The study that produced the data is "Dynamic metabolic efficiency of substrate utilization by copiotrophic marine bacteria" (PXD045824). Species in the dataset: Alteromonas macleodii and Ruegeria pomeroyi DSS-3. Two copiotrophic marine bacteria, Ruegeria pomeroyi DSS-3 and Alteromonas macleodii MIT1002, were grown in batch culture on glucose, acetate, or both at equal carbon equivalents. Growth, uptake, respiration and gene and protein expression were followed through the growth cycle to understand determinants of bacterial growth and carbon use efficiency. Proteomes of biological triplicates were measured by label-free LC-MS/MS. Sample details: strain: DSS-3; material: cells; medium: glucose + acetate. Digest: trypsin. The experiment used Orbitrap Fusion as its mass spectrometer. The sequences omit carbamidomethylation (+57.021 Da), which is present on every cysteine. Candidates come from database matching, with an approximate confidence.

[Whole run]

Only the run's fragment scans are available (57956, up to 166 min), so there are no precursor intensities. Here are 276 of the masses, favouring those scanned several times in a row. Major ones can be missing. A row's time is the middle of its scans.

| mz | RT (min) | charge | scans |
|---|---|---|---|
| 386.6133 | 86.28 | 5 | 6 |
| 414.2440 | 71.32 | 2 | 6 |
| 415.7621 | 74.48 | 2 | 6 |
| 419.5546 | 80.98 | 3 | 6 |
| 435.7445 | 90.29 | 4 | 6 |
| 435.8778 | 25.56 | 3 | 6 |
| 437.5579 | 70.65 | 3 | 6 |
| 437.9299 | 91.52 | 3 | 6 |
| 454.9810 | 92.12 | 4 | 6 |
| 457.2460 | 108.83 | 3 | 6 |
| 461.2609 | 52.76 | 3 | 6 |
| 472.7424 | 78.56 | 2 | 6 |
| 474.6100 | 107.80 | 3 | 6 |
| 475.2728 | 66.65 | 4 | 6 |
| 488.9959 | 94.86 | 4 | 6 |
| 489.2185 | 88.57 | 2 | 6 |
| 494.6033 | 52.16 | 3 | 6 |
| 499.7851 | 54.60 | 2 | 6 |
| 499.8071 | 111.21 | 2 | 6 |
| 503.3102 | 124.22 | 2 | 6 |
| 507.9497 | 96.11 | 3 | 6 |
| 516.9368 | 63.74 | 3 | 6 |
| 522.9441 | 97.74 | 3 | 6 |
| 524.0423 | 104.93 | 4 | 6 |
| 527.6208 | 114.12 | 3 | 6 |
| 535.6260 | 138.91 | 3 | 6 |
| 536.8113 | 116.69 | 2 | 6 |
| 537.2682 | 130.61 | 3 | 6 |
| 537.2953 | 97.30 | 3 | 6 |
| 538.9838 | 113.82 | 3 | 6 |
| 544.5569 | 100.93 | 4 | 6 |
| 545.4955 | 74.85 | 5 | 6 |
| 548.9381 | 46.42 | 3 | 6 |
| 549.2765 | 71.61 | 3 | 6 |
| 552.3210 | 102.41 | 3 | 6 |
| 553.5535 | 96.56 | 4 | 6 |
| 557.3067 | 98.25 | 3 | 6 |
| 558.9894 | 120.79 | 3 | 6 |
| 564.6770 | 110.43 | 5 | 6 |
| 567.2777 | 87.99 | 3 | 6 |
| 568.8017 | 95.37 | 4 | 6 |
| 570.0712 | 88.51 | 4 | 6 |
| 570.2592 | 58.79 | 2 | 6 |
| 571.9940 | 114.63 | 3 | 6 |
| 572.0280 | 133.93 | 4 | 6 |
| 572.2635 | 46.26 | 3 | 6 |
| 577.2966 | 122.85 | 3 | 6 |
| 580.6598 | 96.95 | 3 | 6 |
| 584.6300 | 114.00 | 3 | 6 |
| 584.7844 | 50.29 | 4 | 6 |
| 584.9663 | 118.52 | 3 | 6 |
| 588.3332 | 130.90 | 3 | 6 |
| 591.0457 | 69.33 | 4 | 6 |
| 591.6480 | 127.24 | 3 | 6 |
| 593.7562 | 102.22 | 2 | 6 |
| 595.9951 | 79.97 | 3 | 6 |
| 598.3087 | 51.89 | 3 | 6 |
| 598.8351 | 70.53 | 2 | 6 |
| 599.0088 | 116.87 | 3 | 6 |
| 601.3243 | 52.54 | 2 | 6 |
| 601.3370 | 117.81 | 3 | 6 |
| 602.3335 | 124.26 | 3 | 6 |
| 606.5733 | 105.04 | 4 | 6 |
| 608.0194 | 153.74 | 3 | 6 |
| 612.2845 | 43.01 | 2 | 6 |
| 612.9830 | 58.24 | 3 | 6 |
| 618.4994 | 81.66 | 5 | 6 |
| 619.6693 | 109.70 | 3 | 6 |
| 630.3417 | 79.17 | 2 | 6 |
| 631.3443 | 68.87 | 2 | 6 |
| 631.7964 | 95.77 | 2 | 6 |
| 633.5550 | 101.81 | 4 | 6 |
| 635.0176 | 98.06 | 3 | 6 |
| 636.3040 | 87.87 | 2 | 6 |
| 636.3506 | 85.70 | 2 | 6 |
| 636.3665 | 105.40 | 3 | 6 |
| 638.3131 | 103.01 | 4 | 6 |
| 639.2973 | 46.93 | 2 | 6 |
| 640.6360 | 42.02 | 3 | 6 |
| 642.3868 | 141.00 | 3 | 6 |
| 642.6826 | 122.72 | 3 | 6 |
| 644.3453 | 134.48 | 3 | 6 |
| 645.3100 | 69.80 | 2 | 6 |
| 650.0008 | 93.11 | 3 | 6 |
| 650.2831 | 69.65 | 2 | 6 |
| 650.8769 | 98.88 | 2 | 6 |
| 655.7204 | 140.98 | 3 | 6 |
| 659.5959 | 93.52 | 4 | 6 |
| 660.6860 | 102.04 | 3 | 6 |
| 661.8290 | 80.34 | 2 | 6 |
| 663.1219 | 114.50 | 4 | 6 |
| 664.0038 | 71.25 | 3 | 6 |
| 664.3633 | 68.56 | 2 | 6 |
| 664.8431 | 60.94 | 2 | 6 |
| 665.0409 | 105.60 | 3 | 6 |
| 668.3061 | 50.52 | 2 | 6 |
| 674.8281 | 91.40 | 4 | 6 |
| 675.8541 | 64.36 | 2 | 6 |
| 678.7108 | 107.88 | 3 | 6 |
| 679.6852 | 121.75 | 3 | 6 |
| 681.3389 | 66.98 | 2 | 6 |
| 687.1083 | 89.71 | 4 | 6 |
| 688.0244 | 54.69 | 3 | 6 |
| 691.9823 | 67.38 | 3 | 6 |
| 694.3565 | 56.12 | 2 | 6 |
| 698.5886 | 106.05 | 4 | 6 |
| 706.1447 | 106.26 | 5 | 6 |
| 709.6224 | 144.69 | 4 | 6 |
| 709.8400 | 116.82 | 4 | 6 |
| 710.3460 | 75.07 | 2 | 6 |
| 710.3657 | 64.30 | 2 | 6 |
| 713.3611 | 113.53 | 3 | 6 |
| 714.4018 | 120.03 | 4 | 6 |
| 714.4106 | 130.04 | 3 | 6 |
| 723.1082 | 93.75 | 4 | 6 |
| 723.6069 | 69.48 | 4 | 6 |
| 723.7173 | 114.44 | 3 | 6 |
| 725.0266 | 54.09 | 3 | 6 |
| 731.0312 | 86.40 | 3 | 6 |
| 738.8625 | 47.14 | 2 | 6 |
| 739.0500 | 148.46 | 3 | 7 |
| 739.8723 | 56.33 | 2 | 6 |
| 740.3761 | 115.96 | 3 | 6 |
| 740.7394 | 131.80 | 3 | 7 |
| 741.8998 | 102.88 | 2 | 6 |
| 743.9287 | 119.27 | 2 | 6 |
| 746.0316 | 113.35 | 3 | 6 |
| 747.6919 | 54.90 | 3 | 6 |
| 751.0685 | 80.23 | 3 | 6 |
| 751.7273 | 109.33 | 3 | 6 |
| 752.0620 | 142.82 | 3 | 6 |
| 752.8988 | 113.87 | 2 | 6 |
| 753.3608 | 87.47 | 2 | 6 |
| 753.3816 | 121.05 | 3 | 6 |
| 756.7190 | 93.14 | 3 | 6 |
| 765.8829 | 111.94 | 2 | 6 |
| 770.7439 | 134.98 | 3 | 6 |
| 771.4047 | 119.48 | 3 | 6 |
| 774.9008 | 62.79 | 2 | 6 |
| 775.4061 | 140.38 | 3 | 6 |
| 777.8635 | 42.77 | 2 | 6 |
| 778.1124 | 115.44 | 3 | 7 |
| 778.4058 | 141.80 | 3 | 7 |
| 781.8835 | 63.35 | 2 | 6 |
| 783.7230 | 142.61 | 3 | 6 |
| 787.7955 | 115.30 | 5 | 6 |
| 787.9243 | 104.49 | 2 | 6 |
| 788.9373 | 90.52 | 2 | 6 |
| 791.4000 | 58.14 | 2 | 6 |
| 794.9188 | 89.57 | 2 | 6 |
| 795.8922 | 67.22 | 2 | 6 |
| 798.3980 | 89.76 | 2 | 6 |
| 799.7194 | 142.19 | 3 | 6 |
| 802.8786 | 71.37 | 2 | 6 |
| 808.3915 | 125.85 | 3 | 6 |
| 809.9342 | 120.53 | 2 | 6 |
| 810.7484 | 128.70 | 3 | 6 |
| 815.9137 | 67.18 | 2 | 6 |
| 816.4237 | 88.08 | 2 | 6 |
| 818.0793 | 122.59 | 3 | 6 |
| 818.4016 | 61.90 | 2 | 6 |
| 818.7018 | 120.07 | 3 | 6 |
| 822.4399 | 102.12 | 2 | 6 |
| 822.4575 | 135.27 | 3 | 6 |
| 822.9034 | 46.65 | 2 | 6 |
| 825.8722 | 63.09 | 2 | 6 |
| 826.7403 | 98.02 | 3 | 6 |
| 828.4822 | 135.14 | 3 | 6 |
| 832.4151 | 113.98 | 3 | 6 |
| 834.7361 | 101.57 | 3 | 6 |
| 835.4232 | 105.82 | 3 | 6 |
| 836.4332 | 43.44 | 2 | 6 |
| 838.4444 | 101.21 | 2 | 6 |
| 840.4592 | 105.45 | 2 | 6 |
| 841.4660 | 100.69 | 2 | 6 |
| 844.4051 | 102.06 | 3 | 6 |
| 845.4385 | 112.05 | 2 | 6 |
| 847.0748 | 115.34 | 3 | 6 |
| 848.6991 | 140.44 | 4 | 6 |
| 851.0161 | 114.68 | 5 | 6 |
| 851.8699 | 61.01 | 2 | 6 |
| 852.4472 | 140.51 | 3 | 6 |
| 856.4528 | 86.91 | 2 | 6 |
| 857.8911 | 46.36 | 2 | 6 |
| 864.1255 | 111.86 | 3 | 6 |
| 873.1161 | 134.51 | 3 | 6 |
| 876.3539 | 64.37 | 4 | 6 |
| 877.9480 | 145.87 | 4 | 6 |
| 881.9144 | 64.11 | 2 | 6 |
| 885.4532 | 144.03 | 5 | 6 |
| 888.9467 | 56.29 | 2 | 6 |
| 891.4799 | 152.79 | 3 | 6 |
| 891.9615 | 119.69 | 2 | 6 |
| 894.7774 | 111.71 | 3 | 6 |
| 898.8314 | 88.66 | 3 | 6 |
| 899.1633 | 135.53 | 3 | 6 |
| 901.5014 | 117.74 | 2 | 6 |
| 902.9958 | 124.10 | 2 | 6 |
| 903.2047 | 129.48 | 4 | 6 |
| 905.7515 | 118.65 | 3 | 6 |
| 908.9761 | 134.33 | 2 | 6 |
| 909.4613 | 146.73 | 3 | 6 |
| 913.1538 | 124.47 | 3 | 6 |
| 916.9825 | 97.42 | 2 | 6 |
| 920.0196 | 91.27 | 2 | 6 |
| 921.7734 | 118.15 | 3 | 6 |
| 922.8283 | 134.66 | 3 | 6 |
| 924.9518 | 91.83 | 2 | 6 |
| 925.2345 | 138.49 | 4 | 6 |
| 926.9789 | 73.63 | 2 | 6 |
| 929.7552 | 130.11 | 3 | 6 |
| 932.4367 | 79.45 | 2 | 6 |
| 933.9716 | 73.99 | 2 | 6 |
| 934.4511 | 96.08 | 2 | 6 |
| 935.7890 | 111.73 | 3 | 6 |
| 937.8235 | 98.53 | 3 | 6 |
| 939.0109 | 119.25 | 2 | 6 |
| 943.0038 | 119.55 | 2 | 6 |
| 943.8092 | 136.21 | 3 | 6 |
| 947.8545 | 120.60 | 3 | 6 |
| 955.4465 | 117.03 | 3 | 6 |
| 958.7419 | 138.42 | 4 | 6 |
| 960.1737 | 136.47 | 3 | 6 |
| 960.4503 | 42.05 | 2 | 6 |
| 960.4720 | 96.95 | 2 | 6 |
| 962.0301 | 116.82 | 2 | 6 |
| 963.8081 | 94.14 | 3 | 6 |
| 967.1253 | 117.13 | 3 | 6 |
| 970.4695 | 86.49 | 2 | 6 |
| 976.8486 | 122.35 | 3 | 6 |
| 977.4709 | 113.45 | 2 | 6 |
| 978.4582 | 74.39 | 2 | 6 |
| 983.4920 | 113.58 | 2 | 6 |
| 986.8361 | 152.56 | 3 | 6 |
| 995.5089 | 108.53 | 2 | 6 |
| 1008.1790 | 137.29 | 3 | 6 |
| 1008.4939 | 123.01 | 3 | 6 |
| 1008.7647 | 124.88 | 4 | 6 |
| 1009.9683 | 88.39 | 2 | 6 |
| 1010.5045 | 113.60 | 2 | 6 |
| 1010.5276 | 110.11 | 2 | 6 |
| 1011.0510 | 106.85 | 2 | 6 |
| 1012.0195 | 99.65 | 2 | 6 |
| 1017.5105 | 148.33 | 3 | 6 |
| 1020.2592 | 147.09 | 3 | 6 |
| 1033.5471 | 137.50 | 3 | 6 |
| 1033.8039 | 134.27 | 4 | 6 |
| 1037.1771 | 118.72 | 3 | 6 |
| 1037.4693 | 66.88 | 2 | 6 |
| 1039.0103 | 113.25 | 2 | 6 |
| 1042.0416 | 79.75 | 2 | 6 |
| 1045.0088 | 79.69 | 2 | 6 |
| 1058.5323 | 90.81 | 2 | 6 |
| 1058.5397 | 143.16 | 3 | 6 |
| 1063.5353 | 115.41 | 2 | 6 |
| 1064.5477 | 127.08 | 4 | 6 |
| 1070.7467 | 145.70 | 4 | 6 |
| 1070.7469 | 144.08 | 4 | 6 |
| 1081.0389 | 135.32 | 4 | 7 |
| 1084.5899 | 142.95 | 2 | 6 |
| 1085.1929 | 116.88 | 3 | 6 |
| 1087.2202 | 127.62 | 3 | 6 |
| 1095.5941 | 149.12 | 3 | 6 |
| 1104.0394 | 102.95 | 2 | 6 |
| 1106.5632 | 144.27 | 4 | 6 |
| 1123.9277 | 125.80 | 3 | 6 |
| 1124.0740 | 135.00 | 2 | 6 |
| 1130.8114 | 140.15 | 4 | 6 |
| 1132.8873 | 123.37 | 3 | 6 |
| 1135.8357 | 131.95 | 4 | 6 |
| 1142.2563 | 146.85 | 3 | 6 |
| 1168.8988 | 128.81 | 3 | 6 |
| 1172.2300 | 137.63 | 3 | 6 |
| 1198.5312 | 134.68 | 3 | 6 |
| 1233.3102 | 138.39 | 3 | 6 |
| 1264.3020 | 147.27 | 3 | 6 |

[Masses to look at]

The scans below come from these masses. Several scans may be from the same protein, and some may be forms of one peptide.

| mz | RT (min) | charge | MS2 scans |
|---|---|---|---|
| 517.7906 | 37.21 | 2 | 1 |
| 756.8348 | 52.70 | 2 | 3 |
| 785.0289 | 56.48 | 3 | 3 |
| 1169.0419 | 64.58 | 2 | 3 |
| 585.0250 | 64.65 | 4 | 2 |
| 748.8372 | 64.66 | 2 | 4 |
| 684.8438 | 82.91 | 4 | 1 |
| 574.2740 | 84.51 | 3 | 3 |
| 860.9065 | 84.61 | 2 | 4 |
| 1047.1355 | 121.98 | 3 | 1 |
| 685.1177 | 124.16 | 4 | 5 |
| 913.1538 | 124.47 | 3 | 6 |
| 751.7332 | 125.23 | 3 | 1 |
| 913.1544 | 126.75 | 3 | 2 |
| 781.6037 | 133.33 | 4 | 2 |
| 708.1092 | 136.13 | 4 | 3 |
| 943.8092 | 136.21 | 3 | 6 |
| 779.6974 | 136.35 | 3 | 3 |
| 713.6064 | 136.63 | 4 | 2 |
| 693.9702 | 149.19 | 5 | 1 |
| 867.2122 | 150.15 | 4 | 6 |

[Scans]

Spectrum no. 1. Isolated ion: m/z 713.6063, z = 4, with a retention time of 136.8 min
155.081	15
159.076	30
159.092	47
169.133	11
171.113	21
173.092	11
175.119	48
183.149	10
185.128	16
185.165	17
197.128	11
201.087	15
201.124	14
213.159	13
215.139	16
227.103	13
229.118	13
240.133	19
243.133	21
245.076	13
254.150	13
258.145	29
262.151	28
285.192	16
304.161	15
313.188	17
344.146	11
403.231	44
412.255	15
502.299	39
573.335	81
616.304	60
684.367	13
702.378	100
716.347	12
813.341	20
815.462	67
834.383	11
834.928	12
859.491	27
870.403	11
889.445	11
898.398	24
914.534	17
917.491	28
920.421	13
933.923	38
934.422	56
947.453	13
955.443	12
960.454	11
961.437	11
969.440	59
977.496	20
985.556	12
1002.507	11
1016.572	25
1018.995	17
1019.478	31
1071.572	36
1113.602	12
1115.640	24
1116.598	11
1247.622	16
Assigned peaks: y1 (175.119), y2 (304.161), y3 (403.231), y4 (502.299), y5 (573.335), y6 (702.378), y7 (815.462), y8 (914.534), b2 (159.076), b3 (258.145), b19^2+ (898.398), b20^2+ (933.923), b21^2+ (969.440), y6-H2O (684.367), b3-H2O (240.133), int LG (171.113), int EA-CO (173.092), int VL-CO (185.165), int EA (201.087), int VE-CO (201.124), int VL (213.159), int LE-CO (215.139), int VE (229.118), int LE (243.133), int LGAA (313.188), b20^2+ isotope (934.422)
Interpretation: TGVGSFGGSFANTPAHDLGAAVLEAVVER plus a sodium ion in place of a proton (+21.982 Da), site not determined
Confidence: 90%
Source protein: Acetyl-CoA acetyltransferase (phbA, Q5LXA8)

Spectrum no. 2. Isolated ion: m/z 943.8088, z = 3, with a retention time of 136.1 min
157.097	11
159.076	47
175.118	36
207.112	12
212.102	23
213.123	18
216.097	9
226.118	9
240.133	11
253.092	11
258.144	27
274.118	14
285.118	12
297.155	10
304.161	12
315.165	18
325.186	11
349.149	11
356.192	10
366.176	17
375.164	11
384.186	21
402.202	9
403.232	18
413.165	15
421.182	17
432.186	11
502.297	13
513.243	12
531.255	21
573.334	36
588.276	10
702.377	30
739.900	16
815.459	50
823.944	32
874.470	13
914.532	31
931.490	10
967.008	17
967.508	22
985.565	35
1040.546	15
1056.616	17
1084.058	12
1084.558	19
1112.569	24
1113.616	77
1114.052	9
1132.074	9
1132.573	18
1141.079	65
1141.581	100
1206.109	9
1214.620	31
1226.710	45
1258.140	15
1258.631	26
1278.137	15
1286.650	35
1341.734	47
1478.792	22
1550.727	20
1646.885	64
Compared with scan 1, this peptide measures about 21.99 Da lighter. Recurring here: that scan's y1, y2, y3, y4, y5, y6, y7 and y8.
Assigned peaks: y1 (175.118), y2 (304.161), y3 (403.232), y4 (502.297), y5 (573.334), y6 (702.377), y7 (815.459), y8 (914.532), y9 (985.565), y11 (1113.616), y12 (1226.710), y13 (1341.734), y14 (1478.792), y14^2+ (739.900), y16 (1646.885), y16^2+ (823.944), y17^2+ (874.470), y18^2+ (931.490), y19^2+ (967.008), y20^2+ (1040.546), y21^2+ (1084.058), y22^2+ (1112.569), y23^2+ (1141.079), y24^2+ (1214.620), y25^2+ (1258.140), y26^2+ (1286.650), b2 (159.076), b3 (258.144), b4 (315.165), b5 (402.202), y23-H2O^2+ (1132.074), y23-NH3^2+ (1132.573), y24-NH3^2+ (1206.109), y26-NH3^2+ (1278.137), b3-H2O (240.133), b4-H2O (297.155), b5-H2O (384.186), b6-H2O (531.255), b7-H2O (588.276), int GV (157.097), int NT (216.097), int HD (253.092), int GSFG (349.149), int HDL (366.176), int PAHD (421.182), y19^2+ isotope (967.508), y21^2+ isotope (1084.558), y23^2+ isotope (1141.581), y25^2+ isotope (1258.631)
Interpretation: TGVGSFGGSFANTPAHDLGAAVLEAVVER
Confidence: 99%
Source protein: Acetyl-CoA acetyltransferase (phbA, Q5LXA8)

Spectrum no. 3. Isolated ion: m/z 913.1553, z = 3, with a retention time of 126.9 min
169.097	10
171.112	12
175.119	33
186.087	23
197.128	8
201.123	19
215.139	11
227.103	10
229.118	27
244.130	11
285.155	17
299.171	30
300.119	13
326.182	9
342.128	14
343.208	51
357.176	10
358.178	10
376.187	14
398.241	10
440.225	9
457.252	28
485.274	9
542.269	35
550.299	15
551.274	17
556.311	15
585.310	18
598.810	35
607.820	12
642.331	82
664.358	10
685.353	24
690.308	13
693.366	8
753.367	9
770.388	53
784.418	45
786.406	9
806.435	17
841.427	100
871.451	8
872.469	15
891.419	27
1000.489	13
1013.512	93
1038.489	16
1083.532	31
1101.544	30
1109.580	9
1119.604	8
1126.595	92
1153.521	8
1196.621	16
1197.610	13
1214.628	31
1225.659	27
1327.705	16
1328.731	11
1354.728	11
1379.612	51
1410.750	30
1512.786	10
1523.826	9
Assigned peaks: y1 (175.119), y3 (343.208), y4 (457.252), y5 (585.310), y6 (642.331), y7 (770.388), y8 (841.427), y10 (1013.512), y11 (1126.595), y12 (1225.659), y14 (1410.750), y15 (1523.826), b4 (357.176), b5 (485.274), b6 (556.311), b7 (685.353), b8 (784.418), b9 (871.451), b10 (1000.489), b11 (1101.544), b11^2+ (551.274), b12 (1214.628), b12^2+ (607.820), b13 (1327.705), b13^2+ (664.358), b15 (1512.786), b16^2+ (806.435), y3-NH3 (326.182), y4-NH3 (440.225), y7-NH3 (753.367), b11-H2O (1083.532), b11-H2O^2+ (542.269), b12-H2O (1196.621), b12-NH3 (1197.610), b12-H2O^2+ (598.810), int PA (169.097), int GI (171.112), int GQ (186.087), int TI-H2O (197.128), int ID-CO (201.123), int TI (215.139), int ID (229.118), int DK (244.130), int GQV (285.155), int LGQ (299.171), int LGQV (398.241)
Interpretation: AGIDKAEVSETILGQVLTAAQGQNPAR
Confidence: 99%
Source protein: Acetyl-CoA acetyltransferase (phbA, Q5LXA8)

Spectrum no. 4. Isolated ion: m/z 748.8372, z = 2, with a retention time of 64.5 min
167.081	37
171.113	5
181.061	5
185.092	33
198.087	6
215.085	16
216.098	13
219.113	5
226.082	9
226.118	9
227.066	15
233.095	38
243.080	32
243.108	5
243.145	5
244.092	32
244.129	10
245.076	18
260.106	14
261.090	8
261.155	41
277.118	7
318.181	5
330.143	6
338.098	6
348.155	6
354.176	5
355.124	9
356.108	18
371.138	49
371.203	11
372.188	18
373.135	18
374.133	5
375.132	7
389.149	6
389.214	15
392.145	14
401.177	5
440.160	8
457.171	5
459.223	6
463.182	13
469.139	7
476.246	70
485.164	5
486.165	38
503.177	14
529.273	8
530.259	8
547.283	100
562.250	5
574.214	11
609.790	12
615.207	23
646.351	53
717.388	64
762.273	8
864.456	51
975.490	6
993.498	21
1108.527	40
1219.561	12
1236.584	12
Assigned peaks: y2 (261.155), y3 (389.214), y4 (476.246), y5 (547.283), y6 (646.351), y7 (717.388), y8 (864.456), y9 (993.498), y10 (1108.527), y11 (1236.584), b2 (261.090), b3 (389.149), y2-H2O (243.145), y2-NH3 (244.129), y3-H2O (371.203), y3-NH3 (372.188), y4-NH3 (459.223), y5-H2O (529.273), y5-NH3 (530.259), y9-H2O (975.490), y11-NH3 (1219.561), y11-H2O^2+ (609.790), b2-H2O (243.080), b3-H2O (371.138), b4-H2O (486.165), b5-H2O (615.207), b6-H2O (762.273), a2 (233.095), int AV (171.113), int SQ-H2O (198.087), int SQ (216.098), int FA (219.113), int DE-H2O (227.066), int QN (243.108), int QD (244.092), int DE (245.076), int MQ (260.106), int EF (277.118), int FAV (318.181), int SQN (330.143), int EFA (348.155), int QDE-H2O (355.124), int QDE (373.135), int DEF-H2O (374.133), int MQD (375.132), int DEF (392.145), int ASQN (401.177), int DEFA (463.182)
Interpretation: EMQDEFAVASQNK
Confidence: 99%
Source protein: Acetyl-CoA acetyltransferase (phbA, Q5LXA8)

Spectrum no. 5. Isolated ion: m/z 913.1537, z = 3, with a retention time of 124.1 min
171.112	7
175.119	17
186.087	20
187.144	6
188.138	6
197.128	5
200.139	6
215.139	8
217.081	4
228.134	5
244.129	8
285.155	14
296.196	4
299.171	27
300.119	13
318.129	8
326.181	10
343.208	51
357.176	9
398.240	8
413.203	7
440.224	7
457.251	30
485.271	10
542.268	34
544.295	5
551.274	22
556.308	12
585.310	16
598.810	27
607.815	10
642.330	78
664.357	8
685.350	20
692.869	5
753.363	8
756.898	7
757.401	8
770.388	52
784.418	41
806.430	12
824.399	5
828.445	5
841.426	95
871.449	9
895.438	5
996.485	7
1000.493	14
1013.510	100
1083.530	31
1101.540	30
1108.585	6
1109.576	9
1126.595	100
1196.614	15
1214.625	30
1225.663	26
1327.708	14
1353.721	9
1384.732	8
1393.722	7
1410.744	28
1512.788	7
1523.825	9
Same precursor as scan 3, but 3 min earlier. Recurring here: that scan's y6, y7, y8, y10, y11, y12, y14 and y15.
Assigned peaks: y1 (175.119), y3 (343.208), y4 (457.251), y5 (585.310), y6 (642.330), y7 (770.388), y8 (841.426), y10 (1013.510), y11 (1126.595), y12 (1225.663), y13 (1353.721), y14 (1410.744), y15 (1523.825), b4 (357.176), b5 (485.271), b6 (556.308), b7 (685.350), b8 (784.418), b9 (871.449), b10 (1000.493), b11 (1101.540), b11^2+ (551.274), b12 (1214.625), b12^2+ (607.815), b13 (1327.708), b13^2+ (664.357), b14 (1384.732), b14^2+ (692.869), b15 (1512.788), b15^2+ (756.898), b16^2+ (806.430), y3-NH3 (326.181), y4-NH3 (440.224), y7-NH3 (753.363), y8-NH3 (824.399), y9-NH3 (895.438), y10-NH3 (996.485), y11-H2O (1108.585), y11-NH3 (1109.576), y14-NH3 (1393.722), b11-H2O (1083.530), b11-H2O^2+ (542.268), b12-H2O (1196.614), b12-H2O^2+ (598.810), int GI (171.112), int GQ (186.087), int TI-CO (187.144), int TI-H2O (197.128), int KA (200.139), int TI (215.139), int SE (217.081), int QV (228.134), int DK (244.129), int GQV (285.155), int LGQ (299.171), int SET-H2O (300.119), int SET (318.129), int LGQV (398.240), b15^2+ isotope (757.401)
Interpretation: AGIDKAEVSETILGQVLTAAQGQNPAR
Confidence: 99%
Source protein: Acetyl-CoA acetyltransferase (phbA, Q5LXA8)

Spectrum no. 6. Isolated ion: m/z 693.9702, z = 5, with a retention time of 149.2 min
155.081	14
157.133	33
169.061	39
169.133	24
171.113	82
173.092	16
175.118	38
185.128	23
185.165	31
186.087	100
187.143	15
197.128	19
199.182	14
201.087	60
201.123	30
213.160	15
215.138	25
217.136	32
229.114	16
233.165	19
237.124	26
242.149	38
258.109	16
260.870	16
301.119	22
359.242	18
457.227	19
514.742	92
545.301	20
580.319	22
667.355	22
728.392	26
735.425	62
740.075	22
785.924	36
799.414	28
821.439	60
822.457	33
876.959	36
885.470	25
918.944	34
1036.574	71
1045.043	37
Assigned peaks: y1 (175.118), y3 (359.242), y7 (735.425), y8 (822.457), b2 (171.113), b3 (242.149), int AGG (186.087)
Interpretation: AVALGAQHILLGDAEIVAAGGQENMTLSPHAAALR
Confidence: 60%
Source protein: Acetyl-CoA acetyltransferase (phbA, Q5LXA8), if the peptide is right

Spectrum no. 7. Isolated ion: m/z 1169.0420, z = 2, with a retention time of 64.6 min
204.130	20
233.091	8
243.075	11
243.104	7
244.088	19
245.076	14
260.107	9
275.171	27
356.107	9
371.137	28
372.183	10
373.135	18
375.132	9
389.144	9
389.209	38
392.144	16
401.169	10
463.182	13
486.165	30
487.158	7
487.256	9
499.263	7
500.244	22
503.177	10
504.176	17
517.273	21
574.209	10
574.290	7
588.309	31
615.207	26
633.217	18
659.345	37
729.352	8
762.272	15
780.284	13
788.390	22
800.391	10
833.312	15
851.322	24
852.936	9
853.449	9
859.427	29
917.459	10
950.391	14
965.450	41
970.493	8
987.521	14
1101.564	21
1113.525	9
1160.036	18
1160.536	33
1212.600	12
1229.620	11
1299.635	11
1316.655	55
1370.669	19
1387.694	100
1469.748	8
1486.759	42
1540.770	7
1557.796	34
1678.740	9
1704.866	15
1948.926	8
Against scan 4, the neutral mass is about 840.41 Da heavier. Recurring here: that scan's b3. Moved by the same mass: scan 4's y2 to 1101.564 (y11 here), y3 to 1229.620 (y12 here), y4 to 1316.655 (y13 here), y5 to 1387.694 (y14 here), y6 to 1486.759 (y15 here).
Assigned peaks: y3 (275.171), y5 (517.273), y6 (588.309), y7 (659.345), y8 (788.390), y9 (859.427), y10 (987.521), y11 (1101.564), y12 (1229.620), y13 (1316.655), y14 (1387.694), y15 (1486.759), y16 (1557.796), y17 (1704.866), y17^2+ (852.936), y18^2+ (917.459), y19 (1948.926), b3 (389.144), b4 (504.176), b5 (633.217), b6 (780.284), b7 (851.322), b8 (950.391), b15 (1678.740), y4-NH3 (372.183), y5-NH3 (500.244), y10-NH3 (970.493), y12-NH3 (1212.600), y13-NH3 (1299.635), y14-NH3 (1370.669), y16-NH3 (1540.770), b3-H2O (371.137), b4-H2O (486.165), b5-H2O (615.207), b6-H2O (762.272), b7-H2O (833.312), parent-H2O^2+ (1160.036), parent-NH3^2+ (1160.536), int DE (245.076), int MQ (260.107), int QDE (373.135), int MQD (375.132), int DEF (392.144), int DEFA (463.182)
Interpretation: EMQDEFAVASQNKAEAAQNAGK
Confidence: 99%
Source protein: Acetyl-CoA acetyltransferase (phbA, Q5LXA8)

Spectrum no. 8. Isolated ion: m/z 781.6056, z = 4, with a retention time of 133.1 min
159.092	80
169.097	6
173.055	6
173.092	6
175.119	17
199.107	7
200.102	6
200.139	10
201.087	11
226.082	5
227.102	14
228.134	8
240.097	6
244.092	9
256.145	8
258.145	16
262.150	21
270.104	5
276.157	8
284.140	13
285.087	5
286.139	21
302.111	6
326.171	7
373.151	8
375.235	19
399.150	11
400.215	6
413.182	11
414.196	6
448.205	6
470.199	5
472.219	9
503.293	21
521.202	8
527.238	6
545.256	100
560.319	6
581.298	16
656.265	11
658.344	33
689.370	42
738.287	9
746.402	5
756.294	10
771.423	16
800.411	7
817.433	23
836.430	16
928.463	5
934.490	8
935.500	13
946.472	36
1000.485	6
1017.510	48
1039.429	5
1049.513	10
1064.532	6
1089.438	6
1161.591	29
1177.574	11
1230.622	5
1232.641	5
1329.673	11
Assigned peaks: y1 (175.119), y2 (262.150), y3 (375.235), y4 (503.293), y5 (689.370), y6 (817.433), y7 (946.472), y8 (1017.510), y10 (1230.622), b2 (173.055), b3 (286.139), b4 (472.219), y6-NH3 (800.411), y6-H2O^2+ (400.215), y7-H2O (928.463), y8-NH3 (1000.485), a3 (258.145), int TA (173.092), int AE (201.087), int EN-H2O (226.082), int EN (244.092), int WD (302.111), int WDA (373.151), int AENV (414.196), W immonium (159.092)
Interpretation: DGLWDAFNGYHMGQTAENVAEQWQISR
Confidence: 90%
Source protein: Acetyl-CoA acetyltransferase (phbA, Q5LXA8)
Likely co-fragmented peptide: QFDFMSPWEGADYILPGDEK (3+), giving y2 (276.157), y4 (448.205), y5 (545.256), y6 (658.344), y7 (771.423), y8 (934.490), b8 (1039.429), y9 (1049.513), y11 (1177.574)

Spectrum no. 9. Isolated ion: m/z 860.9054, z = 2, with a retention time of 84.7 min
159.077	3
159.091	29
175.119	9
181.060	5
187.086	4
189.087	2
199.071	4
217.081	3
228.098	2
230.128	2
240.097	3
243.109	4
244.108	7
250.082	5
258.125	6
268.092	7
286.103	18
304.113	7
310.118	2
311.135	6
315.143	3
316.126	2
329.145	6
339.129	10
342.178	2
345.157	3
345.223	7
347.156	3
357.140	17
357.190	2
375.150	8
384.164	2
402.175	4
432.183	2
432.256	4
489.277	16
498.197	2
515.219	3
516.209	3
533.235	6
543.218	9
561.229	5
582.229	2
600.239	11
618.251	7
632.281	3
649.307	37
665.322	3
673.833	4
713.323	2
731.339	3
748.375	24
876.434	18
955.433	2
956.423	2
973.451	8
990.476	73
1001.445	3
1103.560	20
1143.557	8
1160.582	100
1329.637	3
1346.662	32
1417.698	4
Assigned peaks: y1 (175.119), y3 (345.223), y4 (432.256), y5 (489.277), y6 (649.307), y7 (748.375), y8 (876.434), y9 (990.476), y10 (1103.560), y11 (1160.582), y12 (1346.662), y12^2+ (673.833), y13 (1417.698), b2 (217.081), b3 (304.113), b4 (375.150), b5 (561.229), b6 (618.251), b7 (731.339), y6-NH3 (632.281), y11-NH3 (1143.557), y12-NH3 (1329.637), y12-NH3^2+ (665.322), b2-H2O (199.071), b3-H2O (286.103), b4-H2O (357.140), b5-H2O (543.218), b6-H2O (600.239), b7-H2O (713.323), b9-H2O (955.433), a2 (189.087), a4 (347.156), a5 (533.235), int SA (159.077), int AW-CO (230.128), int NQ (243.109), int WG (244.108), int AW (258.125), int AWG (315.143), int NQV (342.178), int SAW (345.157), int WGI (357.190), int SAWG (402.175), W immonium (159.091)
Interpretation: ESSAWGINQVCGSGLR
Confidence: 99%
Source protein: Acetyl-CoA acetyltransferase (phbA, Q5LXA8)

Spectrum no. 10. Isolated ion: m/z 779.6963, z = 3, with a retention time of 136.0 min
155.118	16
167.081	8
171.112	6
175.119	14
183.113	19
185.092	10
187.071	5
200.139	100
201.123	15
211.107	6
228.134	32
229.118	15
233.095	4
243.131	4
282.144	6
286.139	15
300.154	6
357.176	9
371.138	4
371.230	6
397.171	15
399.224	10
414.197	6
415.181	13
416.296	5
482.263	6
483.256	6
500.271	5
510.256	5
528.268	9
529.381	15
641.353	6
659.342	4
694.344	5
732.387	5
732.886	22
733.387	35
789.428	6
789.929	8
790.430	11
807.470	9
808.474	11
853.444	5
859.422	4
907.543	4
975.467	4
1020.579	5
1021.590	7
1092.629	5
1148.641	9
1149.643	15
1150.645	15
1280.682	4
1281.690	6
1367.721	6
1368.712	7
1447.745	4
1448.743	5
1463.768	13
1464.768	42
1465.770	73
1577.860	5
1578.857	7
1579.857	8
Assigned peaks: y7 (659.342), y9 (859.422), y14^2+ (694.344), b3-H2O (371.138), a2 (233.095)
Interpretation: EMQDEFAVASQNKAEAAQNAGK
Confidence: 60%
Source protein: Acetyl-CoA acetyltransferase (phbA, Q5LXA8), if the peptide is right

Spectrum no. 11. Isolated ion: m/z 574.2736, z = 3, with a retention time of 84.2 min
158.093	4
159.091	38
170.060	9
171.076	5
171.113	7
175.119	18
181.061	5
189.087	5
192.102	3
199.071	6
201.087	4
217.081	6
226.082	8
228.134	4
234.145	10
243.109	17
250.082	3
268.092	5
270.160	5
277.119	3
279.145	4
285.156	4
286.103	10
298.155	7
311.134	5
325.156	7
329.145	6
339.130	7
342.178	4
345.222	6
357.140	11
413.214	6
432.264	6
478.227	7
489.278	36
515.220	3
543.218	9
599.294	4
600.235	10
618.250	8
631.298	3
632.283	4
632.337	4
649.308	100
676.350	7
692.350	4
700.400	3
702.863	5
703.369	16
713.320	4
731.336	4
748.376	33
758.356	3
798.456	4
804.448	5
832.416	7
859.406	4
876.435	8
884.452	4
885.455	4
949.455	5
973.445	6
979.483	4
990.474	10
The same neutral mass as scan 9, in a different charge state. The peaks in common include scan 9's b7, y1, y3, y5, y6, y7, y8 and y9.
Assigned peaks: y1 (175.119), y3 (345.222), y5 (489.278), y6 (649.308), y6^2+ (325.156), y7 (748.376), y8 (876.435), y9 (990.474), b2 (217.081), b6 (618.250), b7 (731.336), b9 (973.445), y1-NH3 (158.093), y6-H2O (631.298), y6-NH3 (632.283), y8-NH3 (859.406), b2-H2O (199.071), b3-H2O (286.103), b4-H2O (357.140), b5-H2O (543.218), b6-H2O (600.235), b7-H2O (713.320), a2 (189.087), int GI (171.113), int IN (228.134), int NQ (243.109), int GIN (285.156), int NQV (342.178), int GINQ (413.214), W immonium (159.091)
Interpretation: ESSAWGINQVCGSGLR
Confidence: 99%
Source protein: Acetyl-CoA acetyltransferase (phbA, Q5LXA8)

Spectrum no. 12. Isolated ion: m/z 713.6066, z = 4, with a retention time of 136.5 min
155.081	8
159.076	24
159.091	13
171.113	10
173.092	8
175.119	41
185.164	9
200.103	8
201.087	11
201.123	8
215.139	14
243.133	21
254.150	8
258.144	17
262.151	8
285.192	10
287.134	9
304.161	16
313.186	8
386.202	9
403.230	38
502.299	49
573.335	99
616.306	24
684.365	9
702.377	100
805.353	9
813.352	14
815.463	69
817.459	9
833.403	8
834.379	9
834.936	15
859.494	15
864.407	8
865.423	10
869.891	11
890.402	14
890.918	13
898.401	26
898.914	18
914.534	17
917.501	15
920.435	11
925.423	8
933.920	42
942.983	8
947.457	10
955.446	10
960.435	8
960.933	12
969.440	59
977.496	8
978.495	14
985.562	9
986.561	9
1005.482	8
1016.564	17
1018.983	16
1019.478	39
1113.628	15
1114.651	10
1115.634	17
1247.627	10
The same precursor as scan 1 and at about the same time. The peaks in common include that scan's y1, y2, y3, y4, y5, y6, y7 and y8.
Assigned peaks: y1 (175.119), y2 (304.161), y3 (403.230), y4 (502.299), y5 (573.335), y6 (702.377), y7 (815.463), y8 (914.534), y9 (985.562), y11 (1113.628), y16^2+ (834.936), y26^3+ (865.423), b2 (159.076), b3 (258.144), b17^2+ (813.352), b18^2+ (869.891), b19^2+ (898.401), b20^2+ (933.920), b21^2+ (969.440), b22^2+ (1018.983), y2-NH3 (287.134), y3-NH3 (386.202), y6-H2O (684.365), b21-H2O^2+ (960.435), b21-NH3^2+ (960.933), int LG (171.113), int EA-CO (173.092), int GAA (200.103), int EA (201.087), int LE-CO (215.139), int LE (243.133), int LGAA (313.186), y9 isotope (986.561)
Interpretation: TGVGSFGGSFANTPAHDLGAAVLEAVVER and a sodium ion in place of a proton (+21.982 Da), position not fixed by the fragments
Confidence: 90%
Source protein: Acetyl-CoA acetyltransferase (phbA, Q5LXA8)

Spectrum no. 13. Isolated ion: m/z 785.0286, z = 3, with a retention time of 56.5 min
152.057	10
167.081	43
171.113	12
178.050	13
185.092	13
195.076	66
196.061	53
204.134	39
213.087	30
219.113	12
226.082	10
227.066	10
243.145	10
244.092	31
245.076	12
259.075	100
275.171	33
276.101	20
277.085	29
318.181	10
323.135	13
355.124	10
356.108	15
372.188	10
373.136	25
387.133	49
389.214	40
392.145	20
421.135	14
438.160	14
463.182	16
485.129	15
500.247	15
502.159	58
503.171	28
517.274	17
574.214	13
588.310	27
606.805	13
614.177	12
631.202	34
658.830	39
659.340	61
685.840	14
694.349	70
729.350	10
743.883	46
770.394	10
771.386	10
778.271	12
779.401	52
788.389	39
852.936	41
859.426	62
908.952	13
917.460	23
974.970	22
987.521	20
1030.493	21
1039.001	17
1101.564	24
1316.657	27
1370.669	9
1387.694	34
Against scan 7, this peptide measures about 15.99 Da heavier. Recurring here: scan 7's y8, y9, y10, y11, y13, y14, y17^2+ and y18^2+.
Assigned peaks: y2 (204.134), y3 (275.171), y4 (389.214), y5 (517.274), y6 (588.310), y7 (659.340), y8 (788.389), y9 (859.426), y10 (987.521), y11 (1101.564), y13 (1316.657), y13^2+ (658.830), y14 (1387.694), y14^2+ (694.349), y15^2+ (743.883), y16^2+ (779.401), y17^2+ (852.936), y18^2+ (917.460), y19^2+ (974.970), y20^2+ (1039.001), b2 (277.085), y4-NH3 (372.188), y5-NH3 (500.247), y12-NH3^2+ (606.805), y14-NH3 (1370.669), y14-NH3^2+ (685.840), y18-NH3^2+ (908.952), y20-NH3^2+ (1030.493), b2-CH4SO (213.087), b2-H2O (259.075), b3-H2O (387.133), b4-H2O (502.159), b5-H2O (631.202), b6-H2O (778.271), int AV (171.113), int FA (219.113), int DE-H2O (227.066), int NK (243.145), int QD (244.092), int DE (245.076), int M[Oxidation]Q (276.101), int FAV (318.181), int QDE-H2O (355.124), int QDE (373.136), int DEF (392.145), int DEFA (463.182)
Interpretation: EM[Oxidation]QDEFAVASQNKAEAAQNAGK
Confidence: 99%
Source protein: Acetyl-CoA acetyltransferase (phbA, Q5LXA8)

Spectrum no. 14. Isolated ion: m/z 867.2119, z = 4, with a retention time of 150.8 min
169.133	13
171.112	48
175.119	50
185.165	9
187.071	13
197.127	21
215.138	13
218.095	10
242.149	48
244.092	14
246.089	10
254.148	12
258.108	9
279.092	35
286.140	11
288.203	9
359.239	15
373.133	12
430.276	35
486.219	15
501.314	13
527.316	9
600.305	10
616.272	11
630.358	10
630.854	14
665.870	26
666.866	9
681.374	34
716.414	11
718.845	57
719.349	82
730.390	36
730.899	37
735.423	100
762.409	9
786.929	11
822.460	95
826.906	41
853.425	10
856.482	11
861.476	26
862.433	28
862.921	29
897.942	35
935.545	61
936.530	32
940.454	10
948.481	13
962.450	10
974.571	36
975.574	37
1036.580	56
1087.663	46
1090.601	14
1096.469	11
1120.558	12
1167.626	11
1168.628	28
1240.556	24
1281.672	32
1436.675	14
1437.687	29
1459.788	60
Assigned peaks: y1 (175.119), y2 (288.203), y3 (359.239), y4 (430.276), y5 (501.314), y7 (735.423), y8 (822.460), y9 (935.545), y10 (1036.580), y11 (1167.626), y12 (1281.672), y16^2+ (826.906), y17^2+ (862.433), y18^2+ (897.942), b2 (171.112), b3 (242.149), b10 (974.571), b11 (1087.663), b13^2+ (630.358), b14^2+ (665.870), b15 (1459.788), b15^2+ (730.390), b16^2+ (786.929), y17-H2O^2+ (853.425), int DA (187.071), int TL-H2O (197.127), int TL (215.138), int NM-CO (218.095), int EN (244.092), int NM (246.089), int QE (258.108), int LGD (286.140), int GDAE (373.133), b10 isotope (975.574)
Interpretation: AVALGAQHILLGDAEIVAAGGQENMTLSPHAAALR
Confidence: 99%
Source protein: Acetyl-CoA acetyltransferase (phbA, Q5LXA8)

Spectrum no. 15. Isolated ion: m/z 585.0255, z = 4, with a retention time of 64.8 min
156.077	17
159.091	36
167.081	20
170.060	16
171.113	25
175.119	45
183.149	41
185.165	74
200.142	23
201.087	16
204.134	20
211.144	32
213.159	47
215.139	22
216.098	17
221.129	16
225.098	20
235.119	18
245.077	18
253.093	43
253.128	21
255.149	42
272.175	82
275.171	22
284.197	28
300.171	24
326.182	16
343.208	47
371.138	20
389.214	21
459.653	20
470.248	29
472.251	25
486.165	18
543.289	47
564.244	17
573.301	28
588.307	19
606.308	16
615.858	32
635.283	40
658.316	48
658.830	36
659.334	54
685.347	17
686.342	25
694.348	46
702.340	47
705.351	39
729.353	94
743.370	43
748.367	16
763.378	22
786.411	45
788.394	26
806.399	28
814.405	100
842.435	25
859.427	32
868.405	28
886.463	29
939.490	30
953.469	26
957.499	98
Same neutral mass as scan 7, in a different charge state and at about the same time. The peaks in common include scan 7's y3, y6, y8 and y9.
Assigned peaks: y2 (204.134), y3 (275.171), y4 (389.214), y6 (588.307), y8 (788.394), y9 (859.427), y13^2+ (658.830), y14^2+ (694.348), y12-H2O^2+ (606.308), y14-H2O^2+ (685.347), b3-H2O (371.138), b4-H2O (486.165), y13^2+ isotope (659.334)
Interpretation: EMQDEFAVASQNKAEAAQNAGK
Confidence: 90%
Source protein: Acetyl-CoA acetyltransferase (phbA, Q5LXA8)
Likely co-fragmented peptide: DRVTVDGAPLADAEPAR (3+), giving y1 (175.119), y3 (343.208), b4 (472.251), y5 (543.289), y6 (658.316), b6 (686.342), y7 (729.353), b7 (743.370), b8 (814.405), y8 (842.435), y9 (939.490)

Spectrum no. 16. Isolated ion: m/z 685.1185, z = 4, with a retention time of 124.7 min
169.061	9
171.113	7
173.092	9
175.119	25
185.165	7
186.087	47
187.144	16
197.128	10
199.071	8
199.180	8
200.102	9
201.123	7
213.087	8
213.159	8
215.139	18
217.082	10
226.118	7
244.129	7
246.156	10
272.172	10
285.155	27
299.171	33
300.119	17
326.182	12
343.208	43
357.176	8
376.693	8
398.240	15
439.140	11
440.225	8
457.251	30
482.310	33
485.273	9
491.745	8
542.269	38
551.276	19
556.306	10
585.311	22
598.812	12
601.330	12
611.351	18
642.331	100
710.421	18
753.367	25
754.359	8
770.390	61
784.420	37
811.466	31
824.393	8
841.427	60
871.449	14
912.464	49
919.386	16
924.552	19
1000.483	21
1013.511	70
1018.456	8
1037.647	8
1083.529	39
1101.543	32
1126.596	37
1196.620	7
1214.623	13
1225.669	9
Same neutral mass as scan 3, in a different charge state, but 2 min earlier. Shared peaks include that scan's y4, y5, y6, y7, y8, y10, y11 and y12.
Assigned peaks: y1 (175.119), y2 (246.156), y3 (343.208), y4 (457.251), y5 (585.311), y6 (642.331), y7 (770.390), y8 (841.427), y9 (912.464), y10 (1013.511), y11 (1126.596), y12 (1225.669), b4 (357.176), b5 (485.273), b6 (556.306), b8 (784.420), b9 (871.449), b11 (1101.543), b11^2+ (551.276), b12 (1214.623), y3-NH3 (326.182), y4-NH3 (440.225), y7-NH3 (753.367), y8-NH3 (824.393), b10-H2O^2+ (491.745), b11-H2O (1083.529), b11-H2O^2+ (542.269), b12-H2O (1196.620), b12-H2O^2+ (598.812), int GI (171.113), int TA (173.092), int VL-CO (185.165), int GQ (186.087), int TI-CO (187.144), int TI-H2O (197.128), int SE-H2O (199.071), int AQ (200.102), int VL (213.159), int TI (215.139), int SE (217.082), int DK (244.129), int GQV (285.155), int LGQ (299.171), int LGQV (398.240)
Interpretation: AGIDKAEVSETILGQVLTAAQGQNPAR
Confidence: 99%
Source protein: Acetyl-CoA acetyltransferase (phbA, Q5LXA8)

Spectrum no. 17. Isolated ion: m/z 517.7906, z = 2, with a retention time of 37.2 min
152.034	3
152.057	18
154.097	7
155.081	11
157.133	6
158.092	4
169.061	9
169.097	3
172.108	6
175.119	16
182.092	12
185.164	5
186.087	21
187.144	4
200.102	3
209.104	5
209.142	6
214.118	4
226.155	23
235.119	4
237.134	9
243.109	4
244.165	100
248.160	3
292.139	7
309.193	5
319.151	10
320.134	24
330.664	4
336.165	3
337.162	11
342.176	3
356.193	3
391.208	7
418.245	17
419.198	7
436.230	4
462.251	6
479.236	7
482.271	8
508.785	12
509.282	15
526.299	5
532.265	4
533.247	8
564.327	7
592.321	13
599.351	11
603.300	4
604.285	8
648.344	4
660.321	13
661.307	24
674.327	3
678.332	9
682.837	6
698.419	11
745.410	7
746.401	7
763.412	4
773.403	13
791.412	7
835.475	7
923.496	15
Assigned peaks: y2 (244.165), y6 (599.351), y7 (698.419), y8 (835.475), y8^2+ (418.245), b2 (200.102), b3 (337.162), b4 (436.230), b7 (678.332), b8 (791.412), y2-H2O (226.155), b2-H2O (182.092), b3-H2O (319.151), b3-NH3 (320.134), b5-H2O (532.265), b5-NH3 (533.247), b6-H2O (603.300), b6-NH3 (604.285), b7-H2O (660.321), b7-NH3 (661.307), b7-H2O^2+ (330.664), b8-H2O (773.403), a2 (172.108), parent-H2O^2+ (508.785), parent-NH3^2+ (509.282), int NA-CO (158.092), int NA (186.087), int AH (209.104), int VN (214.118), int HV (237.134), int NAG (243.109), int VNAG (342.176), int NAGL (356.193)
Interpretation: QAHVNAGLPK
Confidence: 99%
Source protein: Acetyl-CoA acetyltransferase (phbA, Q5LXA8)

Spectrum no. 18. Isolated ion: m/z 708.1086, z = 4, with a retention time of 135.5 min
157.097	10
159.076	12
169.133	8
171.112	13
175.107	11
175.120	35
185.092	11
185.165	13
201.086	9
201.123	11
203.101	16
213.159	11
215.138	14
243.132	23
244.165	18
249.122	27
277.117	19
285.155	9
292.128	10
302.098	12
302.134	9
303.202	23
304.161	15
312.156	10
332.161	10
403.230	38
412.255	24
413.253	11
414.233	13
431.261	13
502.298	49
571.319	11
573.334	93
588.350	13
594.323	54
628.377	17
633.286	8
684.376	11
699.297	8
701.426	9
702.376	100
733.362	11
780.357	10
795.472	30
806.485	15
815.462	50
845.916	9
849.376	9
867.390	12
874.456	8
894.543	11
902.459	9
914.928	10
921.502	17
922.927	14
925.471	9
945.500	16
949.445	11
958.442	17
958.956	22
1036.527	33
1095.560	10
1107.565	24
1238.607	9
The same neutral mass as scan 2, at another charge. Shared peaks include scan 2's y1, y2, y3, y4, y5, y6, y7 and y17^2+.
Assigned peaks: y1 (175.120), y2 (304.161), y3 (403.230), y4 (502.298), y5 (573.334), y6 (702.376), y7 (815.462), y17^2+ (874.456), b2 (159.076), b20^2+ (922.927), b21^2+ (958.442), b21-H2O^2+ (949.445), int GSF (292.128)
Interpretation: TGVGSFGGSFANTPAHDLGAAVLEAVVER
Confidence: 90%
Source protein: Acetyl-CoA acetyltransferase (phbA, Q5LXA8)

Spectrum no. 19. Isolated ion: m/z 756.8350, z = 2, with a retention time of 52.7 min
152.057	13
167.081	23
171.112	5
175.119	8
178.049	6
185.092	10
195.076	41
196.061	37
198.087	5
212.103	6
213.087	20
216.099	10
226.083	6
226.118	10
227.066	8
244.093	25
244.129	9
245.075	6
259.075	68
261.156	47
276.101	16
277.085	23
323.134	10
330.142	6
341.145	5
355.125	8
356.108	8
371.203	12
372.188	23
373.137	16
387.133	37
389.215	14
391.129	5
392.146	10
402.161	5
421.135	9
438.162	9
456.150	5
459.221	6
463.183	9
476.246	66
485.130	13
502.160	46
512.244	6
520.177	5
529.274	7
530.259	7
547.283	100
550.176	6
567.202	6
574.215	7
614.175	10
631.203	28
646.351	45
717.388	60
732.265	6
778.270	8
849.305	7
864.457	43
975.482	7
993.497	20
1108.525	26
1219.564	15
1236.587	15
Compared with scan 4, this peptide measures about 16.00 Da heavier. Shared peaks include that scan's y4, y5, y6, y7, y8, y9, y10 and y11. Moved by the same mass: that scan's b2 to 277.085.
Assigned peaks: y2 (261.156), y3 (389.215), y4 (476.246), y5 (547.283), y6 (646.351), y7 (717.388), y8 (864.457), y9 (993.497), y10 (1108.525), y11 (1236.587), b2 (277.085), y2-NH3 (244.129), y3-H2O (371.203), y3-NH3 (372.188), y4-NH3 (459.221), y5-H2O (529.274), y5-NH3 (530.259), y9-H2O (975.482), y11-NH3 (1219.564), b2-CH4SO (213.087), b2-H2O (259.075), b3-CH4SO (341.145), b3-H2O (387.133), b4-H2O (502.160), b5-H2O (631.203), b6-H2O (778.270), b7-H2O (849.305), int AV (171.112), int SQ-H2O (198.087), int SQ (216.099), int DE-H2O (227.066), int QD (244.093), int DE (245.075), int M[Oxidation]Q (276.101), int SQN (330.142), int QDE-H2O (355.125), int QDE (373.137), int M[Oxidation]QD (391.129), int DEF (392.146), int DEFA (463.183)
Interpretation: EM[Oxidation]QDEFAVASQNK
Confidence: 99%
Source protein: Acetyl-CoA acetyltransferase (phbA, Q5LXA8)

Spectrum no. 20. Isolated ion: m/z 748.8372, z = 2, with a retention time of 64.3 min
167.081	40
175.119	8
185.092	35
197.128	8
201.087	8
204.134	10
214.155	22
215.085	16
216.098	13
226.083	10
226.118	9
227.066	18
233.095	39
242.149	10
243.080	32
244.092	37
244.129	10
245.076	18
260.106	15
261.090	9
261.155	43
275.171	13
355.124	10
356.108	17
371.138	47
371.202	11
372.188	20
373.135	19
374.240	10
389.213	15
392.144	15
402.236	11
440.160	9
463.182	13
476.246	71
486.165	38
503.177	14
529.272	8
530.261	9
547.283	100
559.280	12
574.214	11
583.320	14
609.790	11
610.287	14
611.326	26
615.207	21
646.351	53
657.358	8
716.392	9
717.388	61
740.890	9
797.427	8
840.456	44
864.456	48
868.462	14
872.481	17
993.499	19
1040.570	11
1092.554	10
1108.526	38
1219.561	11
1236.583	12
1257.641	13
The same precursor as scan 4 and at about the same time. The peaks in common include that scan's y4, y5, y6, y7, y8, y9, y10 and y11.
Assigned peaks: y2 (261.155), y3 (389.213), y4 (476.246), y5 (547.283), y6 (646.351), y7 (717.388), y8 (864.456), y9 (993.499), y10 (1108.526), y11 (1236.583), b2 (261.090), y2-NH3 (244.129), y3-H2O (371.202), y3-NH3 (372.188), y5-H2O (529.272), y5-NH3 (530.261), y11-NH3 (1219.561), y11-H2O^2+ (609.790), y11-NH3^2+ (610.287), b2-H2O (243.080), b3-H2O (371.138), b4-H2O (486.165), b5-H2O (615.207), a2 (233.095), int SQ (216.098), int DE-H2O (227.066), int AVA (242.149), int QD (244.092), int DE (245.076), int MQ (260.106), int QDE-H2O (355.124), int QDE (373.135), int DEF (392.144), int DEFA (463.182)
Interpretation: EMQDEFAVASQNK
Confidence: 99%
Source protein: Acetyl-CoA acetyltransferase (phbA, Q5LXA8)

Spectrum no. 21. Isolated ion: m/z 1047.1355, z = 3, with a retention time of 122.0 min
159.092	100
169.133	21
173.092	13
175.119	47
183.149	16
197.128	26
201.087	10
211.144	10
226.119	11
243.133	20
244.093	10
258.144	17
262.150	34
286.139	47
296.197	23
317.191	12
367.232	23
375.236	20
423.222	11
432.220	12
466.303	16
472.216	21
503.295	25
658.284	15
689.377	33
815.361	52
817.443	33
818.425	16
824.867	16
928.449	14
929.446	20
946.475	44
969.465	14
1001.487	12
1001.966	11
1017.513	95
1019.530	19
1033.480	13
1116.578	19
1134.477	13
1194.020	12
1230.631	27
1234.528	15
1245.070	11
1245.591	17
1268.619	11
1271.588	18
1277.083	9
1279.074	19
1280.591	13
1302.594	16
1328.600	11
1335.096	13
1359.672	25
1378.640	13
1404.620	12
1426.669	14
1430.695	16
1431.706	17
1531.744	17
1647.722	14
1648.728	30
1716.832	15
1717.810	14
Compared with scan 8, this peptide measures about 15.99 Da heavier. Shared peaks include that scan's y2, y3, y4, y5, y6, y7, y8 and y10.
Assigned peaks: y1 (175.119), y2 (262.150), y3 (375.236), y4 (503.295), y5 (689.377), y6 (817.443), y7 (946.475), y8 (1017.513), y9 (1116.578), y10 (1230.631), y11 (1359.672), y12 (1430.695), y13 (1531.744), y15 (1716.832), y22^2+ (1277.083), b3 (286.139), b4 (472.216), b6 (658.284), y7-NH3 (929.446), a3 (258.144), int TA (173.092), int AE (201.087), int EN (244.093), W immonium (159.092), y12 isotope (1431.706)
Interpretation: DGLWDAFNGYHM[Oxidation]GQTAENVAEQWQISR
Confidence: 99%
Source protein: Acetyl-CoA acetyltransferase (phbA, Q5LXA8)

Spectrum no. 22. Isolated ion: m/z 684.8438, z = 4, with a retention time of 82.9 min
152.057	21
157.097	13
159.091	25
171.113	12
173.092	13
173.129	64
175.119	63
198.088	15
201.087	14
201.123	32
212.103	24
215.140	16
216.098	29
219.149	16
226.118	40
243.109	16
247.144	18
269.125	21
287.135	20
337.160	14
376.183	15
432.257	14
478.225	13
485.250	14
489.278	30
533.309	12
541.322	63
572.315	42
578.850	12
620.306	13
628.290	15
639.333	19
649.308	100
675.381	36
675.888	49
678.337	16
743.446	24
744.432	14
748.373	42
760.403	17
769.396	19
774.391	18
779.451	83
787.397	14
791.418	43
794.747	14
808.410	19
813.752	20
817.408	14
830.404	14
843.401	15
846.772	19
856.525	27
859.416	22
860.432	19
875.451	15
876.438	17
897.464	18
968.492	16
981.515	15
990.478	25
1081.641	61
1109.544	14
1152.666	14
Compared with scan 11, this peptide measures about 1015.55 Da heavier. Recurring here: scan 11's y1, y5, y6, y7, y8 and y9.
Assigned peaks: y1 (175.119), y4 (432.257), y5 (489.278), y6 (649.308), y7 (748.373), y8 (876.438), y9 (990.478), b3 (337.160), b7 (678.337), b8 (791.418), b16^2+ (817.408), y8-NH3 (859.416), b8-NH3 (774.391), b16-H2O^2+ (808.410), int NAG (243.109), W immonium (159.091)
Interpretation: QAHVNAGLPKESSAWGINQVCGSGLR
Confidence: 90%
Source protein: Acetyl-CoA acetyltransferase (phbA, Q5LXA8)

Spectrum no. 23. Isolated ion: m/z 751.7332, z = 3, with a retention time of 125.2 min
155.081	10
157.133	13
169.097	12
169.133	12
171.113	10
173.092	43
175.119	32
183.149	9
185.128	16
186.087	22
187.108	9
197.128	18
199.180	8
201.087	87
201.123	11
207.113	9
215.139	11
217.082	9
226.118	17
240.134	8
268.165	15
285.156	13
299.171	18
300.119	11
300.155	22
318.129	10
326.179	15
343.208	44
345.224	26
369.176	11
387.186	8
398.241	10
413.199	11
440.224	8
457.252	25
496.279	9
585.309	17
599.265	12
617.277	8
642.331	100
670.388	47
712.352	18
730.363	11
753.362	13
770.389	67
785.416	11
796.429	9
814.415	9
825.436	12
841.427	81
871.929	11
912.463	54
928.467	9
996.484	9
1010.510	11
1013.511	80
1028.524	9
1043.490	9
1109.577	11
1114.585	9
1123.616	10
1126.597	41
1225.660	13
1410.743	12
Relative to scan 5, this peptide measures about 484.26 Da lighter. The peaks in common include scan 5's y5, y6, y7, y8, y10, y11, y12 and y14. Moved by the same mass: scan 5's b7 to 201.087 (b2 here), b8 to 300.155 (b3 here), b9 to 387.186 (b4 here), b11 to 617.277 (b6 here), b12 to 730.363 (b7 here).
Assigned peaks: y1 (175.119), y3 (343.208), y4 (457.252), y5 (585.309), y6 (642.331), y7 (770.389), y8 (841.427), y9 (912.463), y10 (1013.511), y11 (1126.597), y12 (1225.660), y14 (1410.743), b2 (201.087), b3 (300.155), b4 (387.186), b6 (617.277), b7 (730.363), b10 (1028.524), y3-NH3 (326.179), y4-NH3 (440.224), y7-NH3 (753.362), y10-NH3 (996.484), b4-H2O (369.176), b6-H2O (599.265), b7-H2O (712.352), b8-H2O (825.436), b10-H2O (1010.510), b11-H2O (1109.577), a2 (173.092), int PA (169.097), int LG (171.113), int GQ (186.087), int VS (187.108), int TI-H2O (197.128), int TI (215.139), int SE (217.082), int GQV (285.156), int LGQ (299.171), int SET-H2O (300.119), int SET (318.129), int LGQV (398.241)
Interpretation: AEVSETILGQVLTAAQGQNPAR
Confidence: 99%
Source protein: Acetyl-CoA acetyltransferase (phbA, Q5LXA8)

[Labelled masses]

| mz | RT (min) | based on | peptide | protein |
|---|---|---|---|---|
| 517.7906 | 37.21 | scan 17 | QAHVNAGLPK | phbA |
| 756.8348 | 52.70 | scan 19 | EM[Oxidation]QDEFAVASQNK | phbA |
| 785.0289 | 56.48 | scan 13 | EM[Oxidation]QDEFAVASQNKAEAAQNAGK | phbA |
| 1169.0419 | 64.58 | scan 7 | EMQDEFAVASQNKAEAAQNAGK | phbA |
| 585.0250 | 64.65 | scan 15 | EMQDEFAVASQNKAEAAQNAGK | phbA |
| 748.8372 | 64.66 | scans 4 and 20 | EMQDEFAVASQNK | phbA |
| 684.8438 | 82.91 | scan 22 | QAHVNAGLPKESSAWGINQVCGSGLR | phbA |
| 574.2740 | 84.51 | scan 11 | ESSAWGINQVCGSGLR | phbA |
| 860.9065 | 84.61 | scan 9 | ESSAWGINQVCGSGLR | phbA |
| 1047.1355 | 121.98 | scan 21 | DGLWDAFNGYHM[Oxidation]GQTAENVAEQWQISR | phbA |
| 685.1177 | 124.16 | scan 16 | AGIDKAEVSETILGQVLTAAQGQNPAR | phbA |
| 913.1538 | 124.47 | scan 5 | AGIDKAEVSETILGQVLTAAQGQNPAR | phbA |
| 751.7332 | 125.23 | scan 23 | AEVSETILGQVLTAAQGQNPAR | phbA |
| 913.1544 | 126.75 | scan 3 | AGIDKAEVSETILGQVLTAAQGQNPAR | phbA |
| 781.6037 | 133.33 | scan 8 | DGLWDAFNGYHMGQTAENVAEQWQISR | phbA |
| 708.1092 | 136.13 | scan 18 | TGVGSFGGSFANTPAHDLGAAVLEAVVER | phbA |
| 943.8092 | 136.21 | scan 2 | TGVGSFGGSFANTPAHDLGAAVLEAVVER | phbA |
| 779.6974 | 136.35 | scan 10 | EMQDEFAVASQNKAEAAQNAGK (uncertain) | phbA, if the peptide is right |
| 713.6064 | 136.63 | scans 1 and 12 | TGVGSFGGSFANTPAHDLGAAVLEAVVER + a sodium ion in place of a proton (+21.982 Da) (site open) | phbA |
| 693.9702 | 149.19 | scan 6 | AVALGAQHILLGDAEIVAAGGQENMTLSPHAAALR (uncertain) | phbA, if the peptide is right |
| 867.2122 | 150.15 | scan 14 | AVALGAQHILLGDAEIVAAGGQENMTLSPHAAALR | phbA |

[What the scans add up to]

- Scans 1, 2, 3, 4, 5, 7, 8, 9, 11, 12, 13, 14, 15, 16, 17, 18, 19, 20, 21, 22 and 23: 10 peptides of Acetyl-CoA acetyltransferase (phbA, Q5LXA8). These scans cover residues 12-128 and 145-193 of its 391 residues. Scans 6 and 10 may belong here too.